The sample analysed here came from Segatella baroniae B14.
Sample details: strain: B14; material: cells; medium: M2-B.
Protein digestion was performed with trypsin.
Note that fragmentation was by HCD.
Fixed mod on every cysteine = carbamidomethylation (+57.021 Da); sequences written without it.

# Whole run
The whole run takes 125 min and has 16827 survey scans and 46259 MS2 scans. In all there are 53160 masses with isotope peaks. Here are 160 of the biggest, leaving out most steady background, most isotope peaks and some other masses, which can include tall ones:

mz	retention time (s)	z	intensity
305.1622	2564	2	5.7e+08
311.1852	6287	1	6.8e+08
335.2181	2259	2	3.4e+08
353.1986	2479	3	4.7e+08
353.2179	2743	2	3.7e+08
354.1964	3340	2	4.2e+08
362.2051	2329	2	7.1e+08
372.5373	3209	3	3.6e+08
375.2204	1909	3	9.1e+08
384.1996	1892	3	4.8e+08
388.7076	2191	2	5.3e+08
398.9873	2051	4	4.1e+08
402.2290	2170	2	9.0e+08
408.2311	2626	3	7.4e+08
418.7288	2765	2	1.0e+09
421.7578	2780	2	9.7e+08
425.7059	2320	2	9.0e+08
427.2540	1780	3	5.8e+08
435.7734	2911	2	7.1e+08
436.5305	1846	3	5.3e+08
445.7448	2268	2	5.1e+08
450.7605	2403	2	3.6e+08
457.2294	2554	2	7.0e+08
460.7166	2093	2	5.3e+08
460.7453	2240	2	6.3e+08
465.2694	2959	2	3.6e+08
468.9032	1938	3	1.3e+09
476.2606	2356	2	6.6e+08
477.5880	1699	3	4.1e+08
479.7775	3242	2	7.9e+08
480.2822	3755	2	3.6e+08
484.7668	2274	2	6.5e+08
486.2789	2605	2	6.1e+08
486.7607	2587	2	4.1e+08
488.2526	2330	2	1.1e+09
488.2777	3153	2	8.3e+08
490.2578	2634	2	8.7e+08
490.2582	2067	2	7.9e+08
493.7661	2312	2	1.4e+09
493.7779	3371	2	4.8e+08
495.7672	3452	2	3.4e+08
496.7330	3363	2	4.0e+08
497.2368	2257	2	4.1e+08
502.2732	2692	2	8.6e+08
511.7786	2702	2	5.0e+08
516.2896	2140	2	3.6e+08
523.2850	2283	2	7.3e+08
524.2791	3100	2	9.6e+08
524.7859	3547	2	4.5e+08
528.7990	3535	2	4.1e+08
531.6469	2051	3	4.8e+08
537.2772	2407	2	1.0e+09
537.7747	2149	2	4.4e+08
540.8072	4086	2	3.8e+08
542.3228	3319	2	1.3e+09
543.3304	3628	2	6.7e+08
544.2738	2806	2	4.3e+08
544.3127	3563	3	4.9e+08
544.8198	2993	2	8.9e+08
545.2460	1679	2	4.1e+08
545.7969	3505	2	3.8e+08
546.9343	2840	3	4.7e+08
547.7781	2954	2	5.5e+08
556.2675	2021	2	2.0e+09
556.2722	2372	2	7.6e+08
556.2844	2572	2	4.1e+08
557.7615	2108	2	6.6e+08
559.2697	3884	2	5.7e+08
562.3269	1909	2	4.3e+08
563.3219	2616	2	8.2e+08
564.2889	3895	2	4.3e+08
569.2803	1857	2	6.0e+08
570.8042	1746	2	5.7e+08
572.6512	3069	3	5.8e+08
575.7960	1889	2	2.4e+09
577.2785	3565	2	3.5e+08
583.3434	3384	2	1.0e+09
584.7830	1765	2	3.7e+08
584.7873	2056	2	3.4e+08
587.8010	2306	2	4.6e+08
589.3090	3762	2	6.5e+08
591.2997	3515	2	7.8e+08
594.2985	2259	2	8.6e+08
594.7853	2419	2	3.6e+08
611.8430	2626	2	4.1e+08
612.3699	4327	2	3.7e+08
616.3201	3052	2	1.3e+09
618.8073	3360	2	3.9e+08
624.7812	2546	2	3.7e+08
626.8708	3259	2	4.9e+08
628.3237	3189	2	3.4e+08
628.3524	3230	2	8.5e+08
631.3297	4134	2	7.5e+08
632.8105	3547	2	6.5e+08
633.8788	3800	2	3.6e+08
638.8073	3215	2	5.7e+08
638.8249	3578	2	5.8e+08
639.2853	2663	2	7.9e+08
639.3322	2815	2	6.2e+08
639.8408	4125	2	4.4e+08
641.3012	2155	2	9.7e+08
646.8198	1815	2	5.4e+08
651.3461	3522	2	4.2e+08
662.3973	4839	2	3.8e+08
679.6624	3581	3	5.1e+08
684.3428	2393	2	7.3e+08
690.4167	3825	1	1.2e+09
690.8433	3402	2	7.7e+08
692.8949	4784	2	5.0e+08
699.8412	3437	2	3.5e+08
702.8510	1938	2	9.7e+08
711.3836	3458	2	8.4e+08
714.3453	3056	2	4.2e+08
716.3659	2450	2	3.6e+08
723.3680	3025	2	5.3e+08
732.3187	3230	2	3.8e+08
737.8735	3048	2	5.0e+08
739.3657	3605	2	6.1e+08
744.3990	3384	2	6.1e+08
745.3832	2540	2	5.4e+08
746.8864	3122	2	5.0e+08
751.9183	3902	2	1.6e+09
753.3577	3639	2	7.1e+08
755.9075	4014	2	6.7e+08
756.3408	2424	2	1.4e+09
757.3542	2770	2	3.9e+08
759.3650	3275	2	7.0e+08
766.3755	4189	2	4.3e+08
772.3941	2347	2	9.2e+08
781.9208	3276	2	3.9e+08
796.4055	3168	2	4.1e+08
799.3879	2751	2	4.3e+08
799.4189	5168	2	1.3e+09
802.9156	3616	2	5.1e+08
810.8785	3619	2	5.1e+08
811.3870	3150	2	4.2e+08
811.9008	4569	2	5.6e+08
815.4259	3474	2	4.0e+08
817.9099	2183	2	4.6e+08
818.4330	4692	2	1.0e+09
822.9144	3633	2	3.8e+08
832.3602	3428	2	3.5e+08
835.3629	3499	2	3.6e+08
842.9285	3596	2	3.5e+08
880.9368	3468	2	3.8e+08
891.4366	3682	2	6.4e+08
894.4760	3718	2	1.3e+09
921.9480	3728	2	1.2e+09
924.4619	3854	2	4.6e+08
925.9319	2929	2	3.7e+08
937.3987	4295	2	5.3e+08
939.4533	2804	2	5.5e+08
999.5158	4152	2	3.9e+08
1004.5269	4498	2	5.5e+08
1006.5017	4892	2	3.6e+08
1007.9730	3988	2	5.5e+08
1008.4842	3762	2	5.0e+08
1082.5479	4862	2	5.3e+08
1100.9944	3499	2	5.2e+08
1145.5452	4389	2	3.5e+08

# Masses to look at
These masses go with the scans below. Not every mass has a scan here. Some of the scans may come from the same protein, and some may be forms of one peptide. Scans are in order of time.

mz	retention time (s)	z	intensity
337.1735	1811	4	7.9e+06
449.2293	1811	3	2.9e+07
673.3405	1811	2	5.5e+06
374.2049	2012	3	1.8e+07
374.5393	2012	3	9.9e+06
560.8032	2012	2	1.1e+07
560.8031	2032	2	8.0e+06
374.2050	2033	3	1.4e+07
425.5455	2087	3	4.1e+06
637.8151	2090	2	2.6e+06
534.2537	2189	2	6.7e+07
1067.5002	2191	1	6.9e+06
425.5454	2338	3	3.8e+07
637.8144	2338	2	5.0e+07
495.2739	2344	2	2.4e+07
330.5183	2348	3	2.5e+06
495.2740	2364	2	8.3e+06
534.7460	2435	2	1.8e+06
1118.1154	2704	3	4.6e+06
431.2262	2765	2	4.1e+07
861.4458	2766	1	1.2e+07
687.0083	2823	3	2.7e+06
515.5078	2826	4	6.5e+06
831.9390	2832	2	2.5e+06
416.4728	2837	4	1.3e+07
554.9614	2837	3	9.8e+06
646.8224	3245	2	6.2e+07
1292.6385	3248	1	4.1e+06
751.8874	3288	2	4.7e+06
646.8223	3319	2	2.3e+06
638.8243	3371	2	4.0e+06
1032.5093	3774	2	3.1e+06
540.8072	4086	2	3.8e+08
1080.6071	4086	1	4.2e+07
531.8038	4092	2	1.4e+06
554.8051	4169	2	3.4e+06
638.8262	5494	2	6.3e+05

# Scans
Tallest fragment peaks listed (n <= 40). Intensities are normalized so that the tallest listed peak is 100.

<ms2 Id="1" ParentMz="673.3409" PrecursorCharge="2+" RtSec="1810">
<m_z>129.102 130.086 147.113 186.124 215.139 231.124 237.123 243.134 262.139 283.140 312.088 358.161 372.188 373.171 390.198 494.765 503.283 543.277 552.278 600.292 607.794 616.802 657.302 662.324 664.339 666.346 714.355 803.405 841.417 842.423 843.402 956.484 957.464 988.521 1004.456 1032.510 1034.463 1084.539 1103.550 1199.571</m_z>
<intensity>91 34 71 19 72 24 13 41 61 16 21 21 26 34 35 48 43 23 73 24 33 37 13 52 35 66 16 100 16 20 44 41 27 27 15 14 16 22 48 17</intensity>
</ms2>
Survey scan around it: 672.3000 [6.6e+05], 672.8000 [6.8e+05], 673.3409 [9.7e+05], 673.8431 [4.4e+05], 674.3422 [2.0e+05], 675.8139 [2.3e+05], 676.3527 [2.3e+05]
Suggested sequence: LEDGKHYIQDK
Probability correct: 99%
Next best: n/a
Protein: Uncharacterized protein (PBR_2624, D8DYX9, Segatella baroniae)
What each peak is:
129.102 → y1-18
130.086 → y1-17
147.113 → y1
186.124 → internal-GK
215.139 → a2
243.134 → b2
262.139 → y2
358.161 → b3
372.188 → y3-18
373.171 → y3-17
390.198 → y3
494.765 → y8^2
503.283 → y4
543.277 → b5
552.278 → y9^2
600.292 → b10^2
607.794 → y10-18^2
616.802 → y10^2
662.324 → b6-18
664.339 → prec-18^2
666.346 → y5
803.405 → y6
843.402 → b7
956.484 → b8
988.521 → y8
1084.539 → b9
1103.550 → y9
1199.571 → b10

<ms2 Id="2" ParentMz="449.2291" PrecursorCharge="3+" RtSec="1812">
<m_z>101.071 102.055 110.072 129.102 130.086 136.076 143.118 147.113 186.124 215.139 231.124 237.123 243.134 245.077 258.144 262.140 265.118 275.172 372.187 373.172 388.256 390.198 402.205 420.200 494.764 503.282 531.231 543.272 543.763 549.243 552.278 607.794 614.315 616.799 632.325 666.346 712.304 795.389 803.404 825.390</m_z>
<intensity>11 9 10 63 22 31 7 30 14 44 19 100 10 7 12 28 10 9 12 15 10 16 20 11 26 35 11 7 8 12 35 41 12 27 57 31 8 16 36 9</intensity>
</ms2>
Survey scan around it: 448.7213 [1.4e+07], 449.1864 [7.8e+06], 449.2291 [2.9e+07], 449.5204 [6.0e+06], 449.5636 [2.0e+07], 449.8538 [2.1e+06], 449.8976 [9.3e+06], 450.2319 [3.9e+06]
Same neutral mass as scan 1, in a different charge state and at about the same time. Shared peaks include scan 1's y2, y3, y4, y5, y6, y8^2, y9^2 and y10^2.
Suggested sequence: LEDGKHYIQDK
Probability correct: 99%
Next best: n/a
Protein: Uncharacterized protein (PBR_2624, D8DYX9, Segatella baroniae)
What each peak is:
101.071 → Q immonium
102.055 → E immonium
110.072 → H immonium
129.102 → y1-18
130.086 → y1-17
136.076 → Y immonium
147.113 → y1
186.124 → internal-GK
215.139 → a2
243.134 → b2
245.077 → internal-ED
262.140 → y2
372.187 → y3-18
373.172 → y3-17
390.198 → y3
402.205 → y6^2
494.764 → y8^2
503.282 → y4
543.272 → b5
543.763 → y9-17^2
552.278 → y9^2
607.794 → y10-18^2
616.799 → y10^2
666.346 → y5
803.404 → y6
825.390 → b7-18

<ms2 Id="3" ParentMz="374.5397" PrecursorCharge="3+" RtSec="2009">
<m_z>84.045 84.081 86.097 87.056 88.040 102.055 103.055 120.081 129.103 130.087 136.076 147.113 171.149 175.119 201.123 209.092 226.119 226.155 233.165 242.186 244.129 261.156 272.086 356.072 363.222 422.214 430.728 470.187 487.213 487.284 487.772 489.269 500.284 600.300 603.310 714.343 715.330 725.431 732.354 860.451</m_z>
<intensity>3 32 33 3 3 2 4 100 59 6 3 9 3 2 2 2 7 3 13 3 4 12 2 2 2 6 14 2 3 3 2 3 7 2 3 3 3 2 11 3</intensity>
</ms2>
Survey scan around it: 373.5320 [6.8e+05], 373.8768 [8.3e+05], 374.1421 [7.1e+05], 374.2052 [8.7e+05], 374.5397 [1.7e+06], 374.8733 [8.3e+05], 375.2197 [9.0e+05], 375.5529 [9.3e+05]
Suggested sequence: FIKENDLNK at M+1
Probability correct: 99%
Next best: n/a
Protein: Uncharacterized protein (PBR_2624, D8DYX9, Segatella baroniae)
What each peak is:
84.045 → E-18 immonium
84.081 → K-17 immonium
86.097 → L/I immonium
87.056 → N immonium
88.040 → D immonium
102.055 → E immonium
120.081 → F immonium
129.103 → y1-18
130.087 → y1-17
147.113 → y1
233.165 → a2
242.186 → internal-IK
244.129 → y2-17
261.156 → b2
422.214 → b7-17^2
430.728 → b7^2
487.213 → internal-KEND
489.269 → y4
500.284 → b4-18
603.310 → y5
714.343 → y6-18
715.330 → y6-17
732.354 → y6
860.451 → b7

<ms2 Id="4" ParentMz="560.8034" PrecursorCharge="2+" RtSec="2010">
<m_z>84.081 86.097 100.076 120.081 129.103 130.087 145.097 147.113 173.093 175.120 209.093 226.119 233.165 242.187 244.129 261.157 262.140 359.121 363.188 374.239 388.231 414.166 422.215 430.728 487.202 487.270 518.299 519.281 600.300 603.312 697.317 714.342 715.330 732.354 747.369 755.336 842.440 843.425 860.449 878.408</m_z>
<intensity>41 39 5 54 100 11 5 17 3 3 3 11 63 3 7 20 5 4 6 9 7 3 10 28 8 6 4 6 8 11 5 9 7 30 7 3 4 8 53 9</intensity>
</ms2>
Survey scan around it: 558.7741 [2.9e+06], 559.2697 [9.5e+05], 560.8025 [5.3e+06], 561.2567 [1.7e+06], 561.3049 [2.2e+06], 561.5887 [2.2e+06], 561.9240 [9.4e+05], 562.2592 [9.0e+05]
Suggested sequence: FIKENDLNK
Probability correct: 99%
Next best: n/a
Protein: Uncharacterized protein (PBR_2624, D8DYX9, Segatella baroniae)
What each peak is:
84.081 → K-17 immonium
86.097 → L/I immonium
120.081 → F immonium
129.103 → y1-18
130.087 → y1-17
147.113 → y1
233.165 → a2
242.187 → internal-IK
244.129 → y2-17
261.157 → b2
359.121 → internal-END
374.239 → y3
422.215 → b7-17^2
430.728 → b7^2
487.270 → y8^2
518.299 → b4
603.312 → y5
714.342 → y6-18
715.330 → y6-17
732.354 → y6
747.369 → b6
842.440 → b7-18
843.425 → b7-17
860.449 → b7

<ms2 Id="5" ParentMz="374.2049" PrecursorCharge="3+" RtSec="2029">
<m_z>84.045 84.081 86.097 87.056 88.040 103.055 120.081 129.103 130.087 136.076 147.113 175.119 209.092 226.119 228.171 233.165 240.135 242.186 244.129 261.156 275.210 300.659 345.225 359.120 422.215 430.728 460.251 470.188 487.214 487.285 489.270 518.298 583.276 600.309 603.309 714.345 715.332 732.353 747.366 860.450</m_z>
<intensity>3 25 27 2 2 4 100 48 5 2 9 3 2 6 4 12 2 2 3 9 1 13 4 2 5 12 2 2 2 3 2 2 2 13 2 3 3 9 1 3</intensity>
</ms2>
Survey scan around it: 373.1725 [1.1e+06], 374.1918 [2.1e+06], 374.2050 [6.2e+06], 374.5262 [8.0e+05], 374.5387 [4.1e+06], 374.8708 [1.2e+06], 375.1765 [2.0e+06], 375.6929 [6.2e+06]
The same neutral mass as scan 4, at another charge and at about the same time. The peaks in common include scan 4's b2, b4, b6, b7, b7^2, y1, y5 and y6.
Suggested sequence: FIKENDLNK
Probability correct: 99%
Next best: n/a
Protein: Uncharacterized protein (PBR_2624, D8DYX9, Segatella baroniae)
What each peak is:
84.045 → E-18 immonium
84.081 → K-17 immonium
86.097 → L/I immonium
87.056 → N immonium
88.040 → D immonium
120.081 → F immonium
129.103 → y1-18
130.087 → y1-17
147.113 → y1
233.165 → a2
242.186 → internal-IK
244.129 → y2-17
261.156 → b2
359.120 → internal-END
422.215 → b7-17^2
430.728 → b7^2
487.214 → internal-KEND
489.270 → y4
518.298 → b4
603.309 → y5
714.345 → y6-18
715.332 → y6-17
732.353 → y6
747.366 → b6
860.450 → b7

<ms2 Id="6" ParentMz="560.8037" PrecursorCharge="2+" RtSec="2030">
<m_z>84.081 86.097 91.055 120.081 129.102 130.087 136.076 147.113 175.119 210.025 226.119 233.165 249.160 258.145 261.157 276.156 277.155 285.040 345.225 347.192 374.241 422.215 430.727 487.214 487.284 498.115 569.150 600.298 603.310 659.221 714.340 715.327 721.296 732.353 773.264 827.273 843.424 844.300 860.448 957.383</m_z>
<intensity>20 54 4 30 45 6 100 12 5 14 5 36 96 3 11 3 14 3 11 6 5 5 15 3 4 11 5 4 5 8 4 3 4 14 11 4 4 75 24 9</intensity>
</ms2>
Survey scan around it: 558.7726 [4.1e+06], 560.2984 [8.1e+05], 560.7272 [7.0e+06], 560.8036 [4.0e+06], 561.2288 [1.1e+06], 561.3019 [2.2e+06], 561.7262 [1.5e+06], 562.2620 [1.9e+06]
The same neutral mass as scan 5, in a different charge state and at about the same time. Shared peaks include that scan's b2, b7, b7^2, y1, y5 and y6.
Suggested sequence: FIKENDLNK
Probability correct: 99%
Next best: n/a
Protein: Uncharacterized protein (PBR_2624, D8DYX9, Segatella baroniae)
What each peak is:
84.081 → K-17 immonium
86.097 → L/I immonium
120.081 → F immonium
129.102 → y1-18
130.087 → y1-17
147.113 → y1
233.165 → a2
261.157 → b2
374.241 → y3
422.215 → b7-17^2
430.727 → b7^2
487.214 → internal-KEND
603.310 → y5
714.340 → y6-18
715.327 → y6-17
732.353 → y6
843.424 → b7-17
860.448 → b7

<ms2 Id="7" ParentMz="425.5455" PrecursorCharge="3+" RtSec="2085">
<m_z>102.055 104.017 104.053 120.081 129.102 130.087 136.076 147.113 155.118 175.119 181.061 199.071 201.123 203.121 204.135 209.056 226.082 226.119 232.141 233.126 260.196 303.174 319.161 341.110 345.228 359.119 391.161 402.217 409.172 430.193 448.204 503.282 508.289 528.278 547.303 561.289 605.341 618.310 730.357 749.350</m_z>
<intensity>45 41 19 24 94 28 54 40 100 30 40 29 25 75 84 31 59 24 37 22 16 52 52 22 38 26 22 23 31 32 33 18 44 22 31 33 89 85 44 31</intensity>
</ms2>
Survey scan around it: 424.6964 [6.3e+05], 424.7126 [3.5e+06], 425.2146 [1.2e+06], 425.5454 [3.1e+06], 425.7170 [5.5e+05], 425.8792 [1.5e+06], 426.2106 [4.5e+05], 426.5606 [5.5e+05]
Suggested sequence: ENDLNKLEDGK
Probability correct: 99%
Next best: n/a
Protein: Uncharacterized protein (PBR_2624, D8DYX9, Segatella baroniae)
What each peak is:
102.055 → a1
129.102 → y1-18
130.087 → y1-17
147.113 → y1
204.135 → y2
226.082 → b2-18
319.161 → y3
341.110 → b3-18
359.119 → b3
402.217 → y7^2
430.193 → y4-18
448.204 → y4
561.289 → y5

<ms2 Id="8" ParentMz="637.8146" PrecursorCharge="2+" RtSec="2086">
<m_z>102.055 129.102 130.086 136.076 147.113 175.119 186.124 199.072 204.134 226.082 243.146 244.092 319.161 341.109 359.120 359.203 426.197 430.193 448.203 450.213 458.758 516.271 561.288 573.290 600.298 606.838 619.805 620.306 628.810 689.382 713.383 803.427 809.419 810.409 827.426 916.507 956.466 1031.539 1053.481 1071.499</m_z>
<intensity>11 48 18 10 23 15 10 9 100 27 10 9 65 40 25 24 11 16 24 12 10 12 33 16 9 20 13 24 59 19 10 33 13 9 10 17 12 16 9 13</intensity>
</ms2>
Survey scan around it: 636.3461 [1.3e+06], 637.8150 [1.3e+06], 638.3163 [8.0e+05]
The same neutral mass as scan 7, at another charge and at about the same time. The peaks in common include scan 7's b3, y1, y2, y3, y4 and y5.
Suggested sequence: ENDLNKLEDGK
Probability correct: 99%
Next best: n/a
Protein: Uncharacterized protein (PBR_2624, D8DYX9, Segatella baroniae)
What each peak is:
102.055 → a1
129.102 → y1-18
130.086 → y1-17
147.113 → y1
186.124 → y2-18
204.134 → y2
226.082 → b2-18
243.146 → internal-NK
244.092 → b2
319.161 → y3
341.109 → b3-18
359.120 → b3
430.193 → y4-18
448.203 → y4
458.758 → y8^2
516.271 → y9^2
561.288 → y5
573.290 → y10^2
628.810 → prec-18^2
689.382 → y6
803.427 → y7
809.419 → b7-18
827.426 → b7
916.507 → y8
956.466 → b8
1031.539 → y9
1053.481 → b9-18
1071.499 → b9

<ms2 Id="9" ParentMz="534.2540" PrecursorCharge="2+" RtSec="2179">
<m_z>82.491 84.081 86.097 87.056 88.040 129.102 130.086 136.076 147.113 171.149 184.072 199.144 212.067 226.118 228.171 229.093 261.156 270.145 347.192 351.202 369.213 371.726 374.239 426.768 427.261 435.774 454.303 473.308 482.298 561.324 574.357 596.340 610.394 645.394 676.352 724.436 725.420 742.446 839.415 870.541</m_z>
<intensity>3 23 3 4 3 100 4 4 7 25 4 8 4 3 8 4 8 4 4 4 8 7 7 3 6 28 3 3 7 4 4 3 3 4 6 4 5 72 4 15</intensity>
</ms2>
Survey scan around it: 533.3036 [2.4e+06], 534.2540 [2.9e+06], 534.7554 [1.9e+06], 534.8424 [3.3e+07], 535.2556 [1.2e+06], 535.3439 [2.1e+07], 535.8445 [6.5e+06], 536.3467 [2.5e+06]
Suggested sequence: NNYDTLAEK
Probability correct: 90%
Next best: n/a
Protein: Uncharacterized protein (PBR_1730, D8DW09, Segatella baroniae)
What each peak is:
84.081 → K-17 immonium
86.097 → L/I immonium
87.056 → a1
88.040 → D immonium
129.102 → y1-18
130.086 → y1-17
136.076 → Y immonium
147.113 → y1
212.067 → b2-17
229.093 → b2
347.192 → y3
561.324 → y5
676.352 → y6
839.415 → y7
Probable co-eluting peptide: VVKPATVLNK/2 at m/z 534.84, with b2 199.144, y2 261.156, y3 374.239, y4 473.308, y5 574.357, y6 645.394, y7 742.446, y8 870.541

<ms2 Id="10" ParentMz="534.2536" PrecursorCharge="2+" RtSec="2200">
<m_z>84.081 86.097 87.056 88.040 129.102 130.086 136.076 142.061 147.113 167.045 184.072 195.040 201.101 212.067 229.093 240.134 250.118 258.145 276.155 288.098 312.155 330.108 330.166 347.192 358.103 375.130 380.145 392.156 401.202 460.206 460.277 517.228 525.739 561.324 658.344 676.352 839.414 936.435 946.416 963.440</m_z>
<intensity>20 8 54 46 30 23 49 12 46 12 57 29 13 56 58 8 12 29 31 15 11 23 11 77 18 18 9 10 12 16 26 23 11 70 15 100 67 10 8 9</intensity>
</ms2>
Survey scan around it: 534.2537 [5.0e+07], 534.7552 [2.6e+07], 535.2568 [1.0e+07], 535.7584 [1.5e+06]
The same precursor as scan 9 and at about the same time. Shared peaks include that scan's b2, y1, y3, y5, y6 and y7.
Suggested sequence: NNYDTLAEK
Probability correct: 99%
Next best: n/a
Protein: Uncharacterized protein (PBR_1730, D8DW09, Segatella baroniae)
What each peak is:
84.081 → K-17 immonium
86.097 → L/I immonium
87.056 → a1
88.040 → D immonium
129.102 → y1-18
130.086 → y1-17
136.076 → Y immonium
147.113 → y1
201.101 → a2
212.067 → b2-17
229.093 → b2
258.145 → y2-18
276.155 → y2
330.166 → y3-17
347.192 → y3
375.130 → b3-17
380.145 → internal-YDT
392.156 → b3
401.202 → internal-DTLA
460.277 → y4
525.739 → prec-17^2
561.324 → y5
658.344 → y6-18
676.352 → y6
839.414 → y7
936.435 → y8-17

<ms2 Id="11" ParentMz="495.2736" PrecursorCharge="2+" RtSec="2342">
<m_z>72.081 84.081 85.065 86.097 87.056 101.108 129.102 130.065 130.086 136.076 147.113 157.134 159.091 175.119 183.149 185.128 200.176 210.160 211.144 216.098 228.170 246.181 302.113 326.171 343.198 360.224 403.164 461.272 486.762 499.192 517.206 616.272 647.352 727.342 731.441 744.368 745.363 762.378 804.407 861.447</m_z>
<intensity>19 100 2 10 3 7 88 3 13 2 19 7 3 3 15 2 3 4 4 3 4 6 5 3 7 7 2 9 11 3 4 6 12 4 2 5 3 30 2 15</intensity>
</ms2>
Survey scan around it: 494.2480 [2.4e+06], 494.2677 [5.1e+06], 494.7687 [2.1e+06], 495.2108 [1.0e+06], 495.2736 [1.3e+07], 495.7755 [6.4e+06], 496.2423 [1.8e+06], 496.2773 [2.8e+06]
Suggested sequence: KVDWTNVK
Probability correct: 99%
Next best: n/a
Protein: Uncharacterized protein (PBR_1730, D8DW09, Segatella baroniae)
What each peak is:
72.081 → V immonium
84.081 → K-17 immonium
87.056 → N immonium
101.108 → a1
129.102 → y1-18
130.086 → y1-17
147.113 → y1
159.091 → W immonium
200.176 → a2
210.160 → b2-18
211.144 → b2-17
216.098 → internal-TN
228.170 → b2
246.181 → y2
302.113 → internal-DW
326.171 → b3-17
343.198 → b3
360.224 → y3
403.164 → internal-DWT
461.272 → y4
486.762 → prec-17^2
517.206 → internal-DWTN
647.352 → y5
727.342 → b6-17
744.368 → b6
762.378 → y6
861.447 → y7

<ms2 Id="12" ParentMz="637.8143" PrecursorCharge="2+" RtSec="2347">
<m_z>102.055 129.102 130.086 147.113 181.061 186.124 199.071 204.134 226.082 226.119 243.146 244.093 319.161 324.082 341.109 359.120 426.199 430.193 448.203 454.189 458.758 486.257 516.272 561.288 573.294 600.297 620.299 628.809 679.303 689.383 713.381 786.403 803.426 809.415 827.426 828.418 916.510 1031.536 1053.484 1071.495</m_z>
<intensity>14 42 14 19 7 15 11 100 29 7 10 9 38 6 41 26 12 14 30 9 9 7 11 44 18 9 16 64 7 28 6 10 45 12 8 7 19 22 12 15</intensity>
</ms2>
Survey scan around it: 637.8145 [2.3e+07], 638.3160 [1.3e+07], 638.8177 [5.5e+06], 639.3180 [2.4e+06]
The same precursor as scan 8, but 4 min later. Recurring here: that scan's y5, y6, y7, y8, y8^2, y9, y9^2 and y10^2.
Suggested sequence: ENDLNKLEDGK
Probability correct: 99%
Next best: n/a
Protein: Uncharacterized protein (PBR_2624, D8DYX9, Segatella baroniae)
What each peak is:
102.055 → a1
129.102 → y1-18
130.086 → y1-17
147.113 → y1
186.124 → y2-18
204.134 → y2
226.082 → b2-18
243.146 → internal-NK
244.093 → b2
319.161 → y3
341.109 → b3-18
359.120 → b3
430.193 → y4-18
448.203 → y4
454.189 → b4-18
458.758 → y8^2
486.257 → internal-KLED
516.272 → y9^2
561.288 → y5
573.294 → y10^2
628.809 → prec-18^2
689.383 → y6
786.403 → y7-17
803.426 → y7
809.415 → b7-18
827.426 → b7
916.510 → y8
1031.536 → y9
1053.484 → b9-18
1071.495 → b9

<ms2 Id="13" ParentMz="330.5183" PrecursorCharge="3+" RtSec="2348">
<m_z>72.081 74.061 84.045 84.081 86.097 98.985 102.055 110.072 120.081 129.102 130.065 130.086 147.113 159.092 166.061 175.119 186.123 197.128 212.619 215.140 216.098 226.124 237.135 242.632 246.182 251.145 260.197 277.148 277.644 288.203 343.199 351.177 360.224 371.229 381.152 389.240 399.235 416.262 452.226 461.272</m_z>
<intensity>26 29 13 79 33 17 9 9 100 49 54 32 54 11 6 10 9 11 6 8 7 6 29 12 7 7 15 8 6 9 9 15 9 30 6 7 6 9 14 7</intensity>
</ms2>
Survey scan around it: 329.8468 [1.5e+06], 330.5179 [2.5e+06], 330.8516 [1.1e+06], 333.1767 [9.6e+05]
Same neutral mass as scan 11, in a different charge state and at about the same time. Recurring here: scan 11's b3, y1, y2, y3 and y4.
Suggested sequence: KVDWTNVK
Probability correct: 99%
Next best: n/a
Protein: Uncharacterized protein (PBR_1730, D8DW09, Segatella baroniae)
What each peak is:
72.081 → V immonium
74.061 → y1^2
84.081 → K-17 immonium
129.102 → y1-18
130.086 → y1-17
147.113 → y1
159.092 → W immonium
246.182 → y2
343.199 → b3
360.224 → y3
461.272 → y4

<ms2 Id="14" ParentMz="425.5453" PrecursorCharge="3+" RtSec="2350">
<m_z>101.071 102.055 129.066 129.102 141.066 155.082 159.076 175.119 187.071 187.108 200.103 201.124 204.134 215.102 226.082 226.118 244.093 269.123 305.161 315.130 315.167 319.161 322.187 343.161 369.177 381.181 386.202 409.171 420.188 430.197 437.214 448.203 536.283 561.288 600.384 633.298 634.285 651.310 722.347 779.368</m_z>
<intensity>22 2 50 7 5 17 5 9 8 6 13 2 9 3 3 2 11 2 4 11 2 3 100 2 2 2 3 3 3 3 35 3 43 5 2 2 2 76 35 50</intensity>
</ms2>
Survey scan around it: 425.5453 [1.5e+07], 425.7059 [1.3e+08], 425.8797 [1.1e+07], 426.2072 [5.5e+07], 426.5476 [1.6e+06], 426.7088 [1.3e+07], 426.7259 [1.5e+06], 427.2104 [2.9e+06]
Same neutral mass as scan 12, at another charge and at about the same time. Shared peaks include scan 12's b2, y2, y3, y4 and y5.
Suggested sequence: ENDLNKLEDGK
Probability correct: 90%
Next best: n/a
Protein: Uncharacterized protein (PBR_2624, D8DYX9, Segatella baroniae)
What each peak is:
102.055 → a1
129.102 → y1-18
187.108 → y2-17
204.134 → y2
226.082 → b2-18
244.093 → b2
319.161 → y3
430.197 → y4-18
448.203 → y4
561.288 → y5
Probable co-eluting peptide: AGADVDFR/2 at m/z 425.71, with b2 129.066, y1 175.119, b3 200.103, b4 315.130, y2 322.187, y3 437.214, y4 536.283, y5 651.310, y6 722.347, y7 779.368

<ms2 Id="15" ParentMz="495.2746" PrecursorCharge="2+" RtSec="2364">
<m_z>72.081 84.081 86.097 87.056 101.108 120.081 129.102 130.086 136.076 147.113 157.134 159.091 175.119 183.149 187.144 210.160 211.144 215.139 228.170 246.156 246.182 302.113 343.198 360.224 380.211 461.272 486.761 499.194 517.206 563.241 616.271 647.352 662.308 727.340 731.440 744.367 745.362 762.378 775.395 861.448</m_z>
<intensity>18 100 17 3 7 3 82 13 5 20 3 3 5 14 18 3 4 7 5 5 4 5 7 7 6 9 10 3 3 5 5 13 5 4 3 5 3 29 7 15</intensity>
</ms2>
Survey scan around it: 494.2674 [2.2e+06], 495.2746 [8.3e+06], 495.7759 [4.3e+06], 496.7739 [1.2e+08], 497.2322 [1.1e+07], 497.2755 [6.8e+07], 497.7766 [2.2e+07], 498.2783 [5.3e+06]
Same neutral mass as scan 13, at another charge and at about the same time. The peaks in common include that scan's b3, y1, y2, y3 and y4.
Suggested sequence: KVDWTNVK
Probability correct: 99%
Next best: n/a
Protein: Uncharacterized protein (PBR_1730, D8DW09, Segatella baroniae)
What each peak is:
72.081 → V immonium
84.081 → K-17 immonium
87.056 → N immonium
101.108 → a1
129.102 → y1-18
130.086 → y1-17
147.113 → y1
159.091 → W immonium
210.160 → b2-18
211.144 → b2-17
228.170 → b2
246.182 → y2
343.198 → b3
360.224 → y3
461.272 → y4
486.761 → prec-17^2
517.206 → internal-DWTN
647.352 → y5
727.340 → b6-17
744.367 → b6
762.378 → y6
861.448 → y7

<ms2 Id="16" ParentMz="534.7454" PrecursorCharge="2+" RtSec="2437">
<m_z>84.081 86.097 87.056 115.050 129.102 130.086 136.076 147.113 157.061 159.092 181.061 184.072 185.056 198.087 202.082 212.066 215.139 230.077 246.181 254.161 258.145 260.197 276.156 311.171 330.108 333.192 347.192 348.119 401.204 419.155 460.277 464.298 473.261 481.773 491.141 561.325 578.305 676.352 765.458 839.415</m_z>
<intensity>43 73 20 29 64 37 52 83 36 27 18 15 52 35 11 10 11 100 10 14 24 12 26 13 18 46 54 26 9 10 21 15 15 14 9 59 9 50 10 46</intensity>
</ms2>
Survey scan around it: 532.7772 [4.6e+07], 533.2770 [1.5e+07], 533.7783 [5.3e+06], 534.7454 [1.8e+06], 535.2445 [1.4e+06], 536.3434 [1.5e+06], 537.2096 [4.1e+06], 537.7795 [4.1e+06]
Compared with scan 9, the neutral mass is about 0.98 Da heavier. Recurring here: scan 9's y1, y3, y5, y6 and y7. Moved by the same mass: scan 9's b2 to 230.077.
Suggested sequence: NN[+0.9840]YDTLAEK
Probability correct: 70%
Next best: N[+0.9840]NYDTLAEK [30%]
Same sequence; the site is what is uncertain.
Protein: Uncharacterized protein (PBR_1730, D8DW09, Segatella baroniae)
What each peak is, assuming the first:
84.081 → K-17 immonium
86.097 → L/I immonium
87.056 → a1
129.102 → y1-18
130.086 → y1-17
136.076 → Y immonium
147.113 → y1
202.082 → a2
212.066 → b2-18
215.139 → internal-TL
230.077 → b2
258.145 → y2-18
276.156 → y2
347.192 → y3
401.204 → internal-DTLA
460.277 → y4
491.141 → b4-17
561.325 → y5
676.352 → y6
839.415 → y7

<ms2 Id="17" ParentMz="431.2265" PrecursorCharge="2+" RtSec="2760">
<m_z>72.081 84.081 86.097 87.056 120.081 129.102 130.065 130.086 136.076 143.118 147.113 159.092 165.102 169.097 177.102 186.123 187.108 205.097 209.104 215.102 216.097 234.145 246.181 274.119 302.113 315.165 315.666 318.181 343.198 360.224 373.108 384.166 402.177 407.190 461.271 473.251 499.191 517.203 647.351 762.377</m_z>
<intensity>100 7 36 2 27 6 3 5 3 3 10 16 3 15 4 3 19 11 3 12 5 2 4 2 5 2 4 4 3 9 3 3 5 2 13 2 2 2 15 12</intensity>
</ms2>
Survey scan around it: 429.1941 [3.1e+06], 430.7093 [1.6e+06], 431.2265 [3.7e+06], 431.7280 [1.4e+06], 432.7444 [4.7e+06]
Relative to scan 11, the neutral mass is about 128.09 Da lighter. Recurring here: that scan's y1, y2, y3, y4, y5 and y6. Shifted by that mass: that scan's b3 to 215.102 (b2 here).
Suggested sequence: VDWTNVK
Probability correct: 99%
Next best: n/a
Protein: Uncharacterized protein (PBR_1730, D8DW09, Segatella baroniae)
What each peak is:
72.081 → V immonium
84.081 → K-17 immonium
87.056 → N immonium
129.102 → y1-18
130.086 → y1-17
147.113 → y1
159.092 → W immonium
187.108 → a2
215.102 → b2
216.097 → internal-TN
246.181 → y2
274.119 → internal-DW-28
302.113 → internal-DW
315.165 → internal-TNV
315.666 → y5-17^2
343.198 → y3-17
360.224 → y3
384.166 → internal-WTN-18
402.177 → internal-WTN
461.271 → y4
517.203 → internal-DWTN
647.351 → y5
762.377 → y6

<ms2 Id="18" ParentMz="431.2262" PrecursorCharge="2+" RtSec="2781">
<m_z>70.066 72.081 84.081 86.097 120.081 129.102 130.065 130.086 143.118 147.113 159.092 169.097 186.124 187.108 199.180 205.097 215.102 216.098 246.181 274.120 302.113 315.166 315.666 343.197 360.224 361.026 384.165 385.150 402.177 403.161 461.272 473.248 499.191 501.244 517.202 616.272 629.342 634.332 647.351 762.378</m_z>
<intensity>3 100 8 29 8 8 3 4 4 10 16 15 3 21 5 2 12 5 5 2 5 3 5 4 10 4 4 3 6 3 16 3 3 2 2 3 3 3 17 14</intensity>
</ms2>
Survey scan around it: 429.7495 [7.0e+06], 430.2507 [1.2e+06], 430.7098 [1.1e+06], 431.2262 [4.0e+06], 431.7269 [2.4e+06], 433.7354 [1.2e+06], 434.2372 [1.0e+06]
Same precursor as scan 17 and at about the same time. The peaks in common include that scan's b2, y1, y2, y3, y4, y5 and y6.
Suggested sequence: VDWTNVK
Probability correct: 99%
Next best: n/a
Protein: Uncharacterized protein (PBR_1730, D8DW09, Segatella baroniae)
What each peak is:
72.081 → V immonium
84.081 → K-17 immonium
129.102 → y1-18
130.086 → y1-17
147.113 → y1
159.092 → W immonium
187.108 → a2
215.102 → b2
216.098 → internal-TN
246.181 → y2
274.120 → internal-DW-28
302.113 → internal-DW
315.166 → internal-TNV
315.666 → y5-17^2
343.197 → y3-17
360.224 → y3
384.165 → internal-WTN-18
385.150 → internal-DWT-18
402.177 → internal-WTN
403.161 → internal-DWT
461.272 → y4
501.244 → internal-WTNV
517.202 → internal-DWTN
616.272 → b5
629.342 → y5-18
647.351 → y5
762.378 → y6

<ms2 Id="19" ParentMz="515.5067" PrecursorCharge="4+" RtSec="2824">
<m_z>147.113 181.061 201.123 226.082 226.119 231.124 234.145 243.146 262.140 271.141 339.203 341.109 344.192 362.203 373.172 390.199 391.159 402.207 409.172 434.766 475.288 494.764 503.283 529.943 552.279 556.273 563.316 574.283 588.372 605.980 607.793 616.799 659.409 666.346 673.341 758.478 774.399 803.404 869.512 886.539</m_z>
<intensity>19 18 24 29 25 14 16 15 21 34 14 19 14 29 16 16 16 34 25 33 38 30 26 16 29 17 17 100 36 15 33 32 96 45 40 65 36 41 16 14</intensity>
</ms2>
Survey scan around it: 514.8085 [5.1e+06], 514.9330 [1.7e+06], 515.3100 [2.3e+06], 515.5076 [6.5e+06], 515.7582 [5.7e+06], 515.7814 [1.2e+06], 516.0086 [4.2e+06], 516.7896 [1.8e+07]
Compared with scan 1, this peptide measures about 713.33 Da heavier. Recurring here: scan 1's y2, y3, y4, y5, y6, y8^2, y9^2 and y10^2.
Suggested sequence: ENDLNKLEDGKHYIQDK
Probability correct: 99%
Next best: n/a
Protein: Uncharacterized protein (PBR_2624, D8DYX9, Segatella baroniae)
What each peak is:
147.113 → y1
226.082 → b2-18
262.140 → y2
341.109 → b3-18
373.172 → y3-17
390.199 → y3
402.207 → y6^2
494.764 → y8^2
503.283 → y4
529.943 → y13^3
552.279 → y9^2
605.980 → y15^3
607.793 → y10-18^2
616.799 → y10^2
666.346 → y5
673.341 → y11^2
803.404 → y6
Probable co-eluting peptide: AAQVALLQSK/2 at m/z 514.81, with y2 234.145, b3 271.141, y3 362.203, y4 475.288, y5 588.372, y6 659.409, y7 758.478, y8 886.539

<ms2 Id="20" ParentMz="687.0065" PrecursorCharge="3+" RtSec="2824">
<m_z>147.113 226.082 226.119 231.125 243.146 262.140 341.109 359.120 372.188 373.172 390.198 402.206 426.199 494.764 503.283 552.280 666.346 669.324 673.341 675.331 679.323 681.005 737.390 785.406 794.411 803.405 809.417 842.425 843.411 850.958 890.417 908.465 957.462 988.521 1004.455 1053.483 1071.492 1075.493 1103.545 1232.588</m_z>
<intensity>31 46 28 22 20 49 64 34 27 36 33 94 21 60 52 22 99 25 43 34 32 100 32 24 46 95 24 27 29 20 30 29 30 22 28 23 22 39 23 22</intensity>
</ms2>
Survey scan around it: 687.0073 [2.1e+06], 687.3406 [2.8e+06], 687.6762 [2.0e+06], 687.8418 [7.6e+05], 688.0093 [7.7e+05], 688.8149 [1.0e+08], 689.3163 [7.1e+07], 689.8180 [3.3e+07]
Same neutral mass as scan 19, in a different charge state and at about the same time. The peaks in common include that scan's y3, y4, y5, y6, y6^2, y8^2, y9^2 and y11^2.
Suggested sequence: ENDLNKLEDGKHYIQDK
Probability correct: 99%
Next best: n/a
Protein: Uncharacterized protein (PBR_2624, D8DYX9, Segatella baroniae)
What each peak is:
147.113 → y1
226.082 → b2-18
243.146 → internal-NK
262.140 → y2
341.109 → b3-18
359.120 → b3
372.188 → y3-18
373.172 → y3-17
390.198 → y3
402.206 → y6^2
494.764 → y8^2
503.283 → y4
552.280 → y9^2
666.346 → y5
673.341 → y11^2
681.005 → prec-18^3
737.390 → y12^2
794.411 → y13^2
803.405 → y6
809.417 → b7-18
850.958 → y14^2
908.465 → y15^2
988.521 → y8
1053.483 → b9-18
1071.492 → b9
1103.545 → y9
1232.588 → y10

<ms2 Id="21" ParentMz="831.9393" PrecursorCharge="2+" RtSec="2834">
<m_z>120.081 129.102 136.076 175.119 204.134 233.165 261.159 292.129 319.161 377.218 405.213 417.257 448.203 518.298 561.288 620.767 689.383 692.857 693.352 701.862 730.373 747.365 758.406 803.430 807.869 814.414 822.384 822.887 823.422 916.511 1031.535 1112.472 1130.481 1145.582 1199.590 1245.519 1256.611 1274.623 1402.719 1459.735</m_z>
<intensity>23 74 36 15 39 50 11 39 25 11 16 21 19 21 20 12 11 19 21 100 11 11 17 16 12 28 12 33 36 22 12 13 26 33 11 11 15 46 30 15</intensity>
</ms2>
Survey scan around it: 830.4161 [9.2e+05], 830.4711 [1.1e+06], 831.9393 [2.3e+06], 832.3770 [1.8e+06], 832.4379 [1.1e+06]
Compared with scan 7, the neutral mass is about 388.25 Da heavier. The peaks in common include scan 7's y2, y3, y4 and y5. Shifted by that mass: scan 7's b3 to 747.365 (b6 here).
Suggested sequence: FIKENDLNKLEDGK
Probability correct: 99%
Next best: n/a
Protein: Uncharacterized protein (PBR_2624, D8DYX9, Segatella baroniae)
What each peak is:
120.081 → F immonium
129.102 → y1-18
204.134 → y2
233.165 → a2
261.159 → b2
319.161 → y3
448.203 → y4
518.298 → b4
561.288 → y5
689.383 → y6
692.857 → y12-18^2
693.352 → y12-17^2
701.862 → y12^2
730.373 → b12^2
747.365 → b6
758.406 → y13^2
803.430 → y7
823.422 → prec-17^2
916.511 → y8
1031.535 → y9
1145.582 → y10
1256.611 → y11-18
1274.623 → y11
1402.719 → y12
1459.735 → b12

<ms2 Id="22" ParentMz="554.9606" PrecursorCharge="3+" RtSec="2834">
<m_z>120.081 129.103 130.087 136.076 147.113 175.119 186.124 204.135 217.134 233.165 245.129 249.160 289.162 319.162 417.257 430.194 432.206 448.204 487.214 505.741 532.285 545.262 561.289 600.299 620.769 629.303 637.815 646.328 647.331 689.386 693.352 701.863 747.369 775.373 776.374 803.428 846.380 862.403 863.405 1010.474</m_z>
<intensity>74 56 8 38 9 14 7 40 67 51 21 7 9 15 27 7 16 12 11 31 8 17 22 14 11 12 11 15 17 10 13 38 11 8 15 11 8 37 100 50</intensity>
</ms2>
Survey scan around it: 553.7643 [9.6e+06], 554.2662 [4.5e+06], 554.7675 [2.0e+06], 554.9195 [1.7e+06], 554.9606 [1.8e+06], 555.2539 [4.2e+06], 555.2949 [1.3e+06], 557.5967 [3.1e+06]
Same neutral mass as scan 21, at another charge and at about the same time. The peaks in common include scan 21's b6, y2, y3, y4, y5, y6, y7 and y12^2.
Suggested sequence: FIKENDLNKLEDGK
Probability correct: 99%
Next best: n/a
Protein: Uncharacterized protein (PBR_2624, D8DYX9, Segatella baroniae)
What each peak is:
120.081 → F immonium
129.103 → y1-18
130.087 → y1-17
147.113 → y1
186.124 → b3-18^2
204.135 → y2
233.165 → a2
319.162 → y3
430.194 → y4-18
448.204 → y4
487.214 → internal-KEND
561.289 → y5
629.303 → y11-17^2
637.815 → y11^2
689.386 → y6
693.352 → y12-17^2
701.863 → y12^2
747.369 → b6
803.428 → y7

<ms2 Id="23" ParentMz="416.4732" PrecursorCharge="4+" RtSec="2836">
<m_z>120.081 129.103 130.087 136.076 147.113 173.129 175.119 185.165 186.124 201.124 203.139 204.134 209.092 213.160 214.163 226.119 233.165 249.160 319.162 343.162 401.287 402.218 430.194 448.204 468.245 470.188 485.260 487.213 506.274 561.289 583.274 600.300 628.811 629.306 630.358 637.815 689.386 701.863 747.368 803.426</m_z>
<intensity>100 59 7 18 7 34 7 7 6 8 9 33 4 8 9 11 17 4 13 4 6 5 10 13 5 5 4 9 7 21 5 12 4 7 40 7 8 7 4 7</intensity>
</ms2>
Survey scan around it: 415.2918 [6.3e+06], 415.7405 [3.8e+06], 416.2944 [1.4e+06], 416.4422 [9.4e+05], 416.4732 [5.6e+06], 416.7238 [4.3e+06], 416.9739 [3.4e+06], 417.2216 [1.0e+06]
The same neutral mass as scan 21, at another charge and at about the same time. Shared peaks include that scan's b6, y2, y3, y4, y5, y6, y7 and y12^2.
Suggested sequence: FIKENDLNKLEDGK
Probability correct: 99%
Next best: n/a
Protein: Uncharacterized protein (PBR_2624, D8DYX9, Segatella baroniae)
What each peak is:
120.081 → F immonium
129.103 → y1-18
130.087 → y1-17
147.113 → y1
186.124 → b3-18^2
204.134 → y2
233.165 → a2
319.162 → y3
343.162 → internal-NDL
402.218 → y7^2
430.194 → y4-18
448.204 → y4
468.245 → y12^3
487.213 → internal-KEND
561.289 → y5
628.811 → y11-18^2
629.306 → y11-17^2
637.815 → y11^2
689.386 → y6
701.863 → y12^2
747.368 → b6
803.426 → y7

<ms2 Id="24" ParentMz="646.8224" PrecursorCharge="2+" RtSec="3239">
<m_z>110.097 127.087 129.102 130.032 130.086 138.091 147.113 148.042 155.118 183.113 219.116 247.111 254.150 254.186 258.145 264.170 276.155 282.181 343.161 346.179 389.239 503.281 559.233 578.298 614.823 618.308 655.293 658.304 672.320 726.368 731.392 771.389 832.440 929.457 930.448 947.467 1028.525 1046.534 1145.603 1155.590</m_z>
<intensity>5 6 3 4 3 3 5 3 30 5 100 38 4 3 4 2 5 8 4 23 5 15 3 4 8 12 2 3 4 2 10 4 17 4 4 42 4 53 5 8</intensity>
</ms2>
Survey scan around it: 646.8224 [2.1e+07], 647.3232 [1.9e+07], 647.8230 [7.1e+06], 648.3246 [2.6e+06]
Suggested sequence: M[+15.9949]VVDTLDNLEK
Probability correct: 99%
Next best: n/a
Protein: Uncharacterized protein (PBR_2624, D8DYX9, Segatella baroniae)
What each peak is:
129.102 → y1-18
130.086 → y1-17
147.113 → y1
183.113 → b2-64
219.116 → a2
247.111 → b2
258.145 → y2-18
276.155 → y2
282.181 → b3-64
343.161 → internal-LDN
346.179 → b3
389.239 → y3
503.281 → y4
614.823 → prec-64^2
618.308 → y5
726.368 → b7-64
731.392 → y6
832.440 → y7
929.457 → y8-18
930.448 → y8-17
947.467 → y8
1028.525 → y9-18
1046.534 → y9
1145.603 → y10

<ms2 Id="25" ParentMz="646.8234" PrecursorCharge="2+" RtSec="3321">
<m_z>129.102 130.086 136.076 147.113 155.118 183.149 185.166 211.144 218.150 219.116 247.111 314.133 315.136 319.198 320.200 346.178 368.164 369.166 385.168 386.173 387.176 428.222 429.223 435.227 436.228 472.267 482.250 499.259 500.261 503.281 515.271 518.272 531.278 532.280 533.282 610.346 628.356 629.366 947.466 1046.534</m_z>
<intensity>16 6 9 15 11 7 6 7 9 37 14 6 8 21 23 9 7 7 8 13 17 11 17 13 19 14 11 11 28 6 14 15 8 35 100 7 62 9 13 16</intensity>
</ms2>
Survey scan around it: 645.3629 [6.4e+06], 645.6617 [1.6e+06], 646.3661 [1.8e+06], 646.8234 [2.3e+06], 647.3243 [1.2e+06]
Same precursor as scan 24. Shared peaks include that scan's b2, b3, y1, y4, y8 and y9.
Suggested sequence: M[+15.9949]VVDTLDNLEK
Probability correct: 90%
Next best: n/a
Protein: Uncharacterized protein (PBR_2624, D8DYX9, Segatella baroniae)
What each peak is:
129.102 → y1-18
130.086 → y1-17
147.113 → y1
219.116 → a2
247.111 → b2
346.178 → b3
503.281 → y4
947.466 → y8
1046.534 → y9

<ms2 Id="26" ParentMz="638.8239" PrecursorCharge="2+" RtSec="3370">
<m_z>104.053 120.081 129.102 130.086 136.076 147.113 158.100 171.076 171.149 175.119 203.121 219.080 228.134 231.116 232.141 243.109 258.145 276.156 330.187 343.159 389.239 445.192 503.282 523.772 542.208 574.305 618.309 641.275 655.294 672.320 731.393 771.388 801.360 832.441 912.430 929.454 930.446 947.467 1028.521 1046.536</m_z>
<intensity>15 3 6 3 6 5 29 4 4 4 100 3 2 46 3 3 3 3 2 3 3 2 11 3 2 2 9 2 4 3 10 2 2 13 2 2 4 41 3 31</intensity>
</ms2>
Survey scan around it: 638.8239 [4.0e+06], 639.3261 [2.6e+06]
Against scan 24, the neutral mass is about 16.00 Da lighter. Shared peaks include that scan's y2, y3, y4, y5, y6, y7, y8 and y9. Shifted by that mass: scan 24's b2 to 231.116, b3 to 330.187.
Suggested sequence: MVVDTLDNLEK
Probability correct: 99%
Next best: n/a
Protein: Uncharacterized protein (PBR_2624, D8DYX9, Segatella baroniae)
What each peak is:
104.053 → M immonium
129.102 → y1-18
130.086 → y1-17
147.113 → y1
203.121 → a2
228.134 → internal-NL
231.116 → b2
258.145 → y2-18
276.156 → y2
330.187 → b3
343.159 → internal-LDN
389.239 → y3
445.192 → internal-DTLD
503.282 → y4
523.772 → y9^2
618.309 → y5
731.393 → y6
832.441 → y7
929.454 → y8-18
930.446 → y8-17
947.467 → y8
1028.521 → y9-18
1046.536 → y9

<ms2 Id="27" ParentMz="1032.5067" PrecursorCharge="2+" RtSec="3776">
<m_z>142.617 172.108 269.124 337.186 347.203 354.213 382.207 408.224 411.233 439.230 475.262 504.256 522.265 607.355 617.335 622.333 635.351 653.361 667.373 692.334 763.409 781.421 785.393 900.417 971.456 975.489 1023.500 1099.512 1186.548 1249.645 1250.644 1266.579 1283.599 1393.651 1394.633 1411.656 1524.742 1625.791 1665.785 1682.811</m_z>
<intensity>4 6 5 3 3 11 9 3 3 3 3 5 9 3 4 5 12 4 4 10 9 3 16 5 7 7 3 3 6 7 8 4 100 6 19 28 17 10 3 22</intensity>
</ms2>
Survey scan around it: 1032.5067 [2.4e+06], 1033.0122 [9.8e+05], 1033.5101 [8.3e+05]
Suggested sequence: GGPGLGTIQPSQADYFQATR
Probability correct: 99%
Next best: n/a
Protein: 2-oxoglutarate oxidoreductase, alpha subunit (vorB, D8DV39, Segatella baroniae)
What each peak is:
269.124 → b4
347.203 → y3
354.213 → a5
382.207 → b5
411.233 → a6
439.230 → b6
475.262 → y4
522.265 → b7-18
622.333 → y5
635.351 → b8-18
653.361 → b8
763.409 → b9-18
781.421 → b9
785.393 → y6
900.417 → y7
971.456 → y8
975.489 → y18^2
1023.500 → prec-18^2
1099.512 → y9
1186.548 → y10
1266.579 → y11-17
1283.599 → y11
1393.651 → y12-18
1394.633 → y12-17
1411.656 → y12
1524.742 → y13
1625.791 → y14
1665.785 → y15-17
1682.811 → y15

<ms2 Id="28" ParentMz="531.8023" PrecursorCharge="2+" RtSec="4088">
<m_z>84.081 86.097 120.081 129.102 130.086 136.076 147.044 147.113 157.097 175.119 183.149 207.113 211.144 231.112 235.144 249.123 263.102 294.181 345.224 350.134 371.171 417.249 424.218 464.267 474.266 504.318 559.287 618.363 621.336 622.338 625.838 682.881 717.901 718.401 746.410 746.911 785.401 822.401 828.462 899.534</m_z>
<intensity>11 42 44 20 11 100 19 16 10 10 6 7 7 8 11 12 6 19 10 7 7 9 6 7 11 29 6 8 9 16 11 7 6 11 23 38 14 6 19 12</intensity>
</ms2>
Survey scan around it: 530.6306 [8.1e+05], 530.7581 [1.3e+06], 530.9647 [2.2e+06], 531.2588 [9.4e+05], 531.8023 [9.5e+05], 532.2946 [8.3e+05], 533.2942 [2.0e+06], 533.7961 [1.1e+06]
Suggested sequence: YVS[-18.0106]LNPLFK
Probability correct: 85%
Next best: other [15%]
Protein: Uncharacterized protein (PBR_2624, D8DYX9, Segatella baroniae)
What each peak is:
84.081 → K-17 immonium
86.097 → L/I immonium
120.081 → F immonium
129.102 → y1-18
130.086 → y1-17
136.076 → Y immonium
147.113 → y1
183.149 → internal-PL-28
211.144 → internal-PL
235.144 → a2
294.181 → y2
504.318 → y4
559.287 → b5
618.363 → y5
899.534 → y8

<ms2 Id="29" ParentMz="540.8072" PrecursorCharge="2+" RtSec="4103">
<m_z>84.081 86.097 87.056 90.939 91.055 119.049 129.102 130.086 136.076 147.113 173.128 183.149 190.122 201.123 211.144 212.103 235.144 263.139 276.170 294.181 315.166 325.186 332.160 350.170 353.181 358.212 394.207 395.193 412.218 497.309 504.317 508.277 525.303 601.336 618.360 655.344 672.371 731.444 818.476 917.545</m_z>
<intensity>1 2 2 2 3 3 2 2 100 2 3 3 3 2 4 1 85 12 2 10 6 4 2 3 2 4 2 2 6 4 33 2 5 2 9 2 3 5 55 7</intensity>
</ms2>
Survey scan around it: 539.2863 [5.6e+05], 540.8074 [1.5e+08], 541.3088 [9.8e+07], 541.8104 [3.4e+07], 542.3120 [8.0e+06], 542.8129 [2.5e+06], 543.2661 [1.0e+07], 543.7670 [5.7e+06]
Compared with scan 28, the neutral mass is about 18.01 Da heavier. The peaks in common include that scan's y1, y2, y4 and y5. Shifted by that mass: scan 28's y8 to 917.545.
Suggested sequence: YVSLNPLFK
Probability correct: 99%
Next best: n/a
Protein: Uncharacterized protein (PBR_2624, D8DYX9, Segatella baroniae)
What each peak is:
84.081 → K-17 immonium
86.097 → L/I immonium
87.056 → N immonium
129.102 → y1-18
130.086 → y1-17
136.076 → Y immonium
147.113 → y1
173.128 → internal-SL-28
183.149 → internal-PL-28
201.123 → internal-SL
211.144 → internal-PL
212.103 → internal-NP
235.144 → a2
263.139 → b2
276.170 → y2-18
294.181 → y2
315.166 → internal-SLN
325.186 → internal-LNP
332.160 → b3-18
350.170 → b3
358.212 → internal-PLF
412.218 → internal-SLNP
504.317 → y4
601.336 → y5-17
618.360 → y5
731.444 → y6
818.476 → y7
917.545 → y8

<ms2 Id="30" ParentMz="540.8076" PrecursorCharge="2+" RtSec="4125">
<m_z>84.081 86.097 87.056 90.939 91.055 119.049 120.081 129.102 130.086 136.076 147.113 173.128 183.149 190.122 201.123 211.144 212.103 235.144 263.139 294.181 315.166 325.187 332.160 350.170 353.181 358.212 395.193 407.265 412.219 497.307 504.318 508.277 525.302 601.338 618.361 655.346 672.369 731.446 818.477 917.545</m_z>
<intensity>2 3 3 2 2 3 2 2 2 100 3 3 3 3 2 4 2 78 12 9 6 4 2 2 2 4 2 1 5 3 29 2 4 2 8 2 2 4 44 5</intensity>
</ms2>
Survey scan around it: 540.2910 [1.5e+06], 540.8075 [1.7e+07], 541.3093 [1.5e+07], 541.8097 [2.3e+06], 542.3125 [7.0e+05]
Same precursor as scan 29 and at about the same time. Recurring here: that scan's b3, y1, y2, y4, y5, y6, y7 and y8.
Suggested sequence: YVSLNPLFK
Probability correct: 99%
Next best: n/a
Protein: Uncharacterized protein (PBR_2624, D8DYX9, Segatella baroniae)
What each peak is:
84.081 → K-17 immonium
86.097 → L/I immonium
87.056 → N immonium
120.081 → F immonium
129.102 → y1-18
130.086 → y1-17
136.076 → Y immonium
147.113 → y1
173.128 → internal-SL-28
183.149 → internal-PL-28
201.123 → internal-SL
211.144 → internal-PL
212.103 → internal-NP
235.144 → a2
263.139 → b2
294.181 → y2
315.166 → internal-SLN
325.187 → internal-LNP
332.160 → b3-18
350.170 → b3
358.212 → internal-PLF
407.265 → y3
412.219 → internal-SLNP
504.318 → y4
601.338 → y5-17
618.361 → y5
731.446 → y6
818.477 → y7
917.545 → y8

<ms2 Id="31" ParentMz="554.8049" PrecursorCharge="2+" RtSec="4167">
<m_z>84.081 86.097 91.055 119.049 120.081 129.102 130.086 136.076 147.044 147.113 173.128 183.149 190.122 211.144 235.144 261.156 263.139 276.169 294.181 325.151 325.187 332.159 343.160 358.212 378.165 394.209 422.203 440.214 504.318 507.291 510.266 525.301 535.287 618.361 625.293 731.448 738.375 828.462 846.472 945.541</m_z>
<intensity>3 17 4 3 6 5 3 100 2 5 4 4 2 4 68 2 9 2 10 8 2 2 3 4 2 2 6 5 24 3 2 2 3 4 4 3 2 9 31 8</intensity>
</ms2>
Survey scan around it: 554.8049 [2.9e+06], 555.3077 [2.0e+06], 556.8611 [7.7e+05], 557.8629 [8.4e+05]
Against scan 30, the neutral mass is about 27.99 Da heavier. Recurring here: scan 30's b2, y1, y2, y4, y5 and y6. Shifted by that mass: scan 30's b3 to 378.165, y7 to 846.472, y8 to 945.541.
Suggested sequence: YVS[+27.9949]LNPLFK
Probability correct: 90%
Next best: n/a
Protein: Uncharacterized protein (PBR_2624, D8DYX9, Segatella baroniae)
What each peak is:
84.081 → K-17 immonium
86.097 → L/I immonium
120.081 → F immonium
129.102 → y1-18
130.086 → y1-17
136.076 → Y immonium
147.113 → y1
183.149 → internal-PL-28
211.144 → internal-PL
235.144 → a2
263.139 → b2
276.169 → y2-18
294.181 → y2
325.151 → internal-S[+27.9949]LN-18
325.187 → internal-LNP
343.160 → internal-S[+27.9949]LN
358.212 → internal-PLF
378.165 → b3
440.214 → internal-S[+27.9949]LNP
504.318 → y4
618.361 → y5
731.448 → y6
828.462 → y7-18
846.472 → y7
945.541 → y8

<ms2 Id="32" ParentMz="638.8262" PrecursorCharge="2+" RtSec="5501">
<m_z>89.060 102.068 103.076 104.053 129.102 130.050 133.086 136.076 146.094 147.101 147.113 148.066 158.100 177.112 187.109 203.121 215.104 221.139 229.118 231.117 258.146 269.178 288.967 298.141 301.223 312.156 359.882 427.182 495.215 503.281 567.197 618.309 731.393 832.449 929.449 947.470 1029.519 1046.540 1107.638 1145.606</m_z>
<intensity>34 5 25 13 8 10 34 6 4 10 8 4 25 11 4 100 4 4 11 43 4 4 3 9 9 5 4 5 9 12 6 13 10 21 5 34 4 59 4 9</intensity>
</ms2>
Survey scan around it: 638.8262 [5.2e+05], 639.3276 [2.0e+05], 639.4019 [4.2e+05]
Same precursor as scan 26, but 36 min later. Shared peaks include scan 26's b2, y1, y4, y5, y6, y7, y8 and y9.
Suggested sequence: MVVDTLDNLEK
Probability correct: 99%
Next best: n/a
Protein: Uncharacterized protein (PBR_2624, D8DYX9, Segatella baroniae)
What each peak is:
104.053 → M immonium
129.102 → y1-18
147.113 → y1
187.109 → internal-VD-28
203.121 → a2
215.104 → internal-VD
229.118 → internal-LD
231.117 → b2
258.146 → y2-18
503.281 → y4
618.309 → y5
731.393 → y6
832.449 → y7
929.449 → y8-18
947.470 → y8
1029.519 → y9-17
1046.540 → y9
1145.606 → y10

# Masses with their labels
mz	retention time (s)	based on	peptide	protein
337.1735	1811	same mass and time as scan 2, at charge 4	LEDGKHYIQDK	Uncharacterized protein (D8DYX9)
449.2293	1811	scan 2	LEDGKHYIQDK	Uncharacterized protein (D8DYX9)
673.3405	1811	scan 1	LEDGKHYIQDK	Uncharacterized protein (D8DYX9)
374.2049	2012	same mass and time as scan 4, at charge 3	FIKENDLNK	Uncharacterized protein (D8DYX9)
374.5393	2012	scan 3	FIKENDLNK at M+1	Uncharacterized protein (D8DYX9)
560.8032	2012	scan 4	FIKENDLNK	Uncharacterized protein (D8DYX9)
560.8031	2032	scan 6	FIKENDLNK	Uncharacterized protein (D8DYX9)
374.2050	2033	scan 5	FIKENDLNK	Uncharacterized protein (D8DYX9)
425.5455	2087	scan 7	ENDLNKLEDGK	Uncharacterized protein (D8DYX9)
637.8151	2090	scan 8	ENDLNKLEDGK	Uncharacterized protein (D8DYX9)
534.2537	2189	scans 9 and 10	NNYDTLAEK	Uncharacterized protein (D8DW09)
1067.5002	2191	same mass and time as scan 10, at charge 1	NNYDTLAEK	Uncharacterized protein (D8DW09)
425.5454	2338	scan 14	ENDLNKLEDGK	Uncharacterized protein (D8DYX9)
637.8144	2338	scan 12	ENDLNKLEDGK	Uncharacterized protein (D8DYX9)
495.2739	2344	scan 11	KVDWTNVK	Uncharacterized protein (D8DW09)
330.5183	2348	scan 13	KVDWTNVK	Uncharacterized protein (D8DW09)
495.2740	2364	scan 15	KVDWTNVK	Uncharacterized protein (D8DW09)
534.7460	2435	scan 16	NN[+0.9840]YDTLAEK (site uncertain)	Uncharacterized protein (D8DW09)
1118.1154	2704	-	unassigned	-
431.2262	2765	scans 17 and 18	VDWTNVK	Uncharacterized protein (D8DW09)
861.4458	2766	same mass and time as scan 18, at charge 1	VDWTNVK	Uncharacterized protein (D8DW09)
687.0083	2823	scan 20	ENDLNKLEDGKHYIQDK	Uncharacterized protein (D8DYX9)
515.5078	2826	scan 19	ENDLNKLEDGKHYIQDK	Uncharacterized protein (D8DYX9)
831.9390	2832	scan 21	FIKENDLNKLEDGK	Uncharacterized protein (D8DYX9)
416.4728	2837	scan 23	FIKENDLNKLEDGK	Uncharacterized protein (D8DYX9)
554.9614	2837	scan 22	FIKENDLNKLEDGK	Uncharacterized protein (D8DYX9)
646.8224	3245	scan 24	M[+15.9949]VVDTLDNLEK	Uncharacterized protein (D8DYX9)
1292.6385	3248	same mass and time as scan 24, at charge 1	M[+15.9949]VVDTLDNLEK	Uncharacterized protein (D8DYX9)
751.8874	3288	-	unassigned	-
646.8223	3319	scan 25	M[+15.9949]VVDTLDNLEK	Uncharacterized protein (D8DYX9)
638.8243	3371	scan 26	MVVDTLDNLEK	Uncharacterized protein (D8DYX9)
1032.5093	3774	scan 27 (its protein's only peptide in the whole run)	GGPGLGTIQPSQADYFQATR	vorB (rests on one peptide)
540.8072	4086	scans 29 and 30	YVSLNPLFK	Uncharacterized protein (D8DYX9)
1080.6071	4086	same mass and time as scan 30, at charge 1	YVSLNPLFK	Uncharacterized protein (D8DYX9)
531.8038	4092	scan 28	YVS[-18.0106]LNPLFK	Uncharacterized protein (D8DYX9)
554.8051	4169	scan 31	YVS[+27.9949]LNPLFK	Uncharacterized protein (D8DYX9)
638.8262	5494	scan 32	MVVDTLDNLEK	Uncharacterized protein (D8DYX9)

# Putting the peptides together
- Scans 1, 2, 3, 4, 5, 6, 7, 8, 12, 14, 19, 20, 21, 22, 23, 24, 25, 26, 28, 29, 30, 31 and 32: 7 peptides of Uncharacterized protein (PBR_2624, D8DYX9, Segatella baroniae). These scans cover residues 1-20 and 25-44 of its 147 residues.
- Scans 9, 10, 11, 13, 15, 16, 17 and 18: 3 peptides of Uncharacterized protein (PBR_1730, D8DW09, Segatella baroniae). These scans cover residues 559-575 of its 579 residues.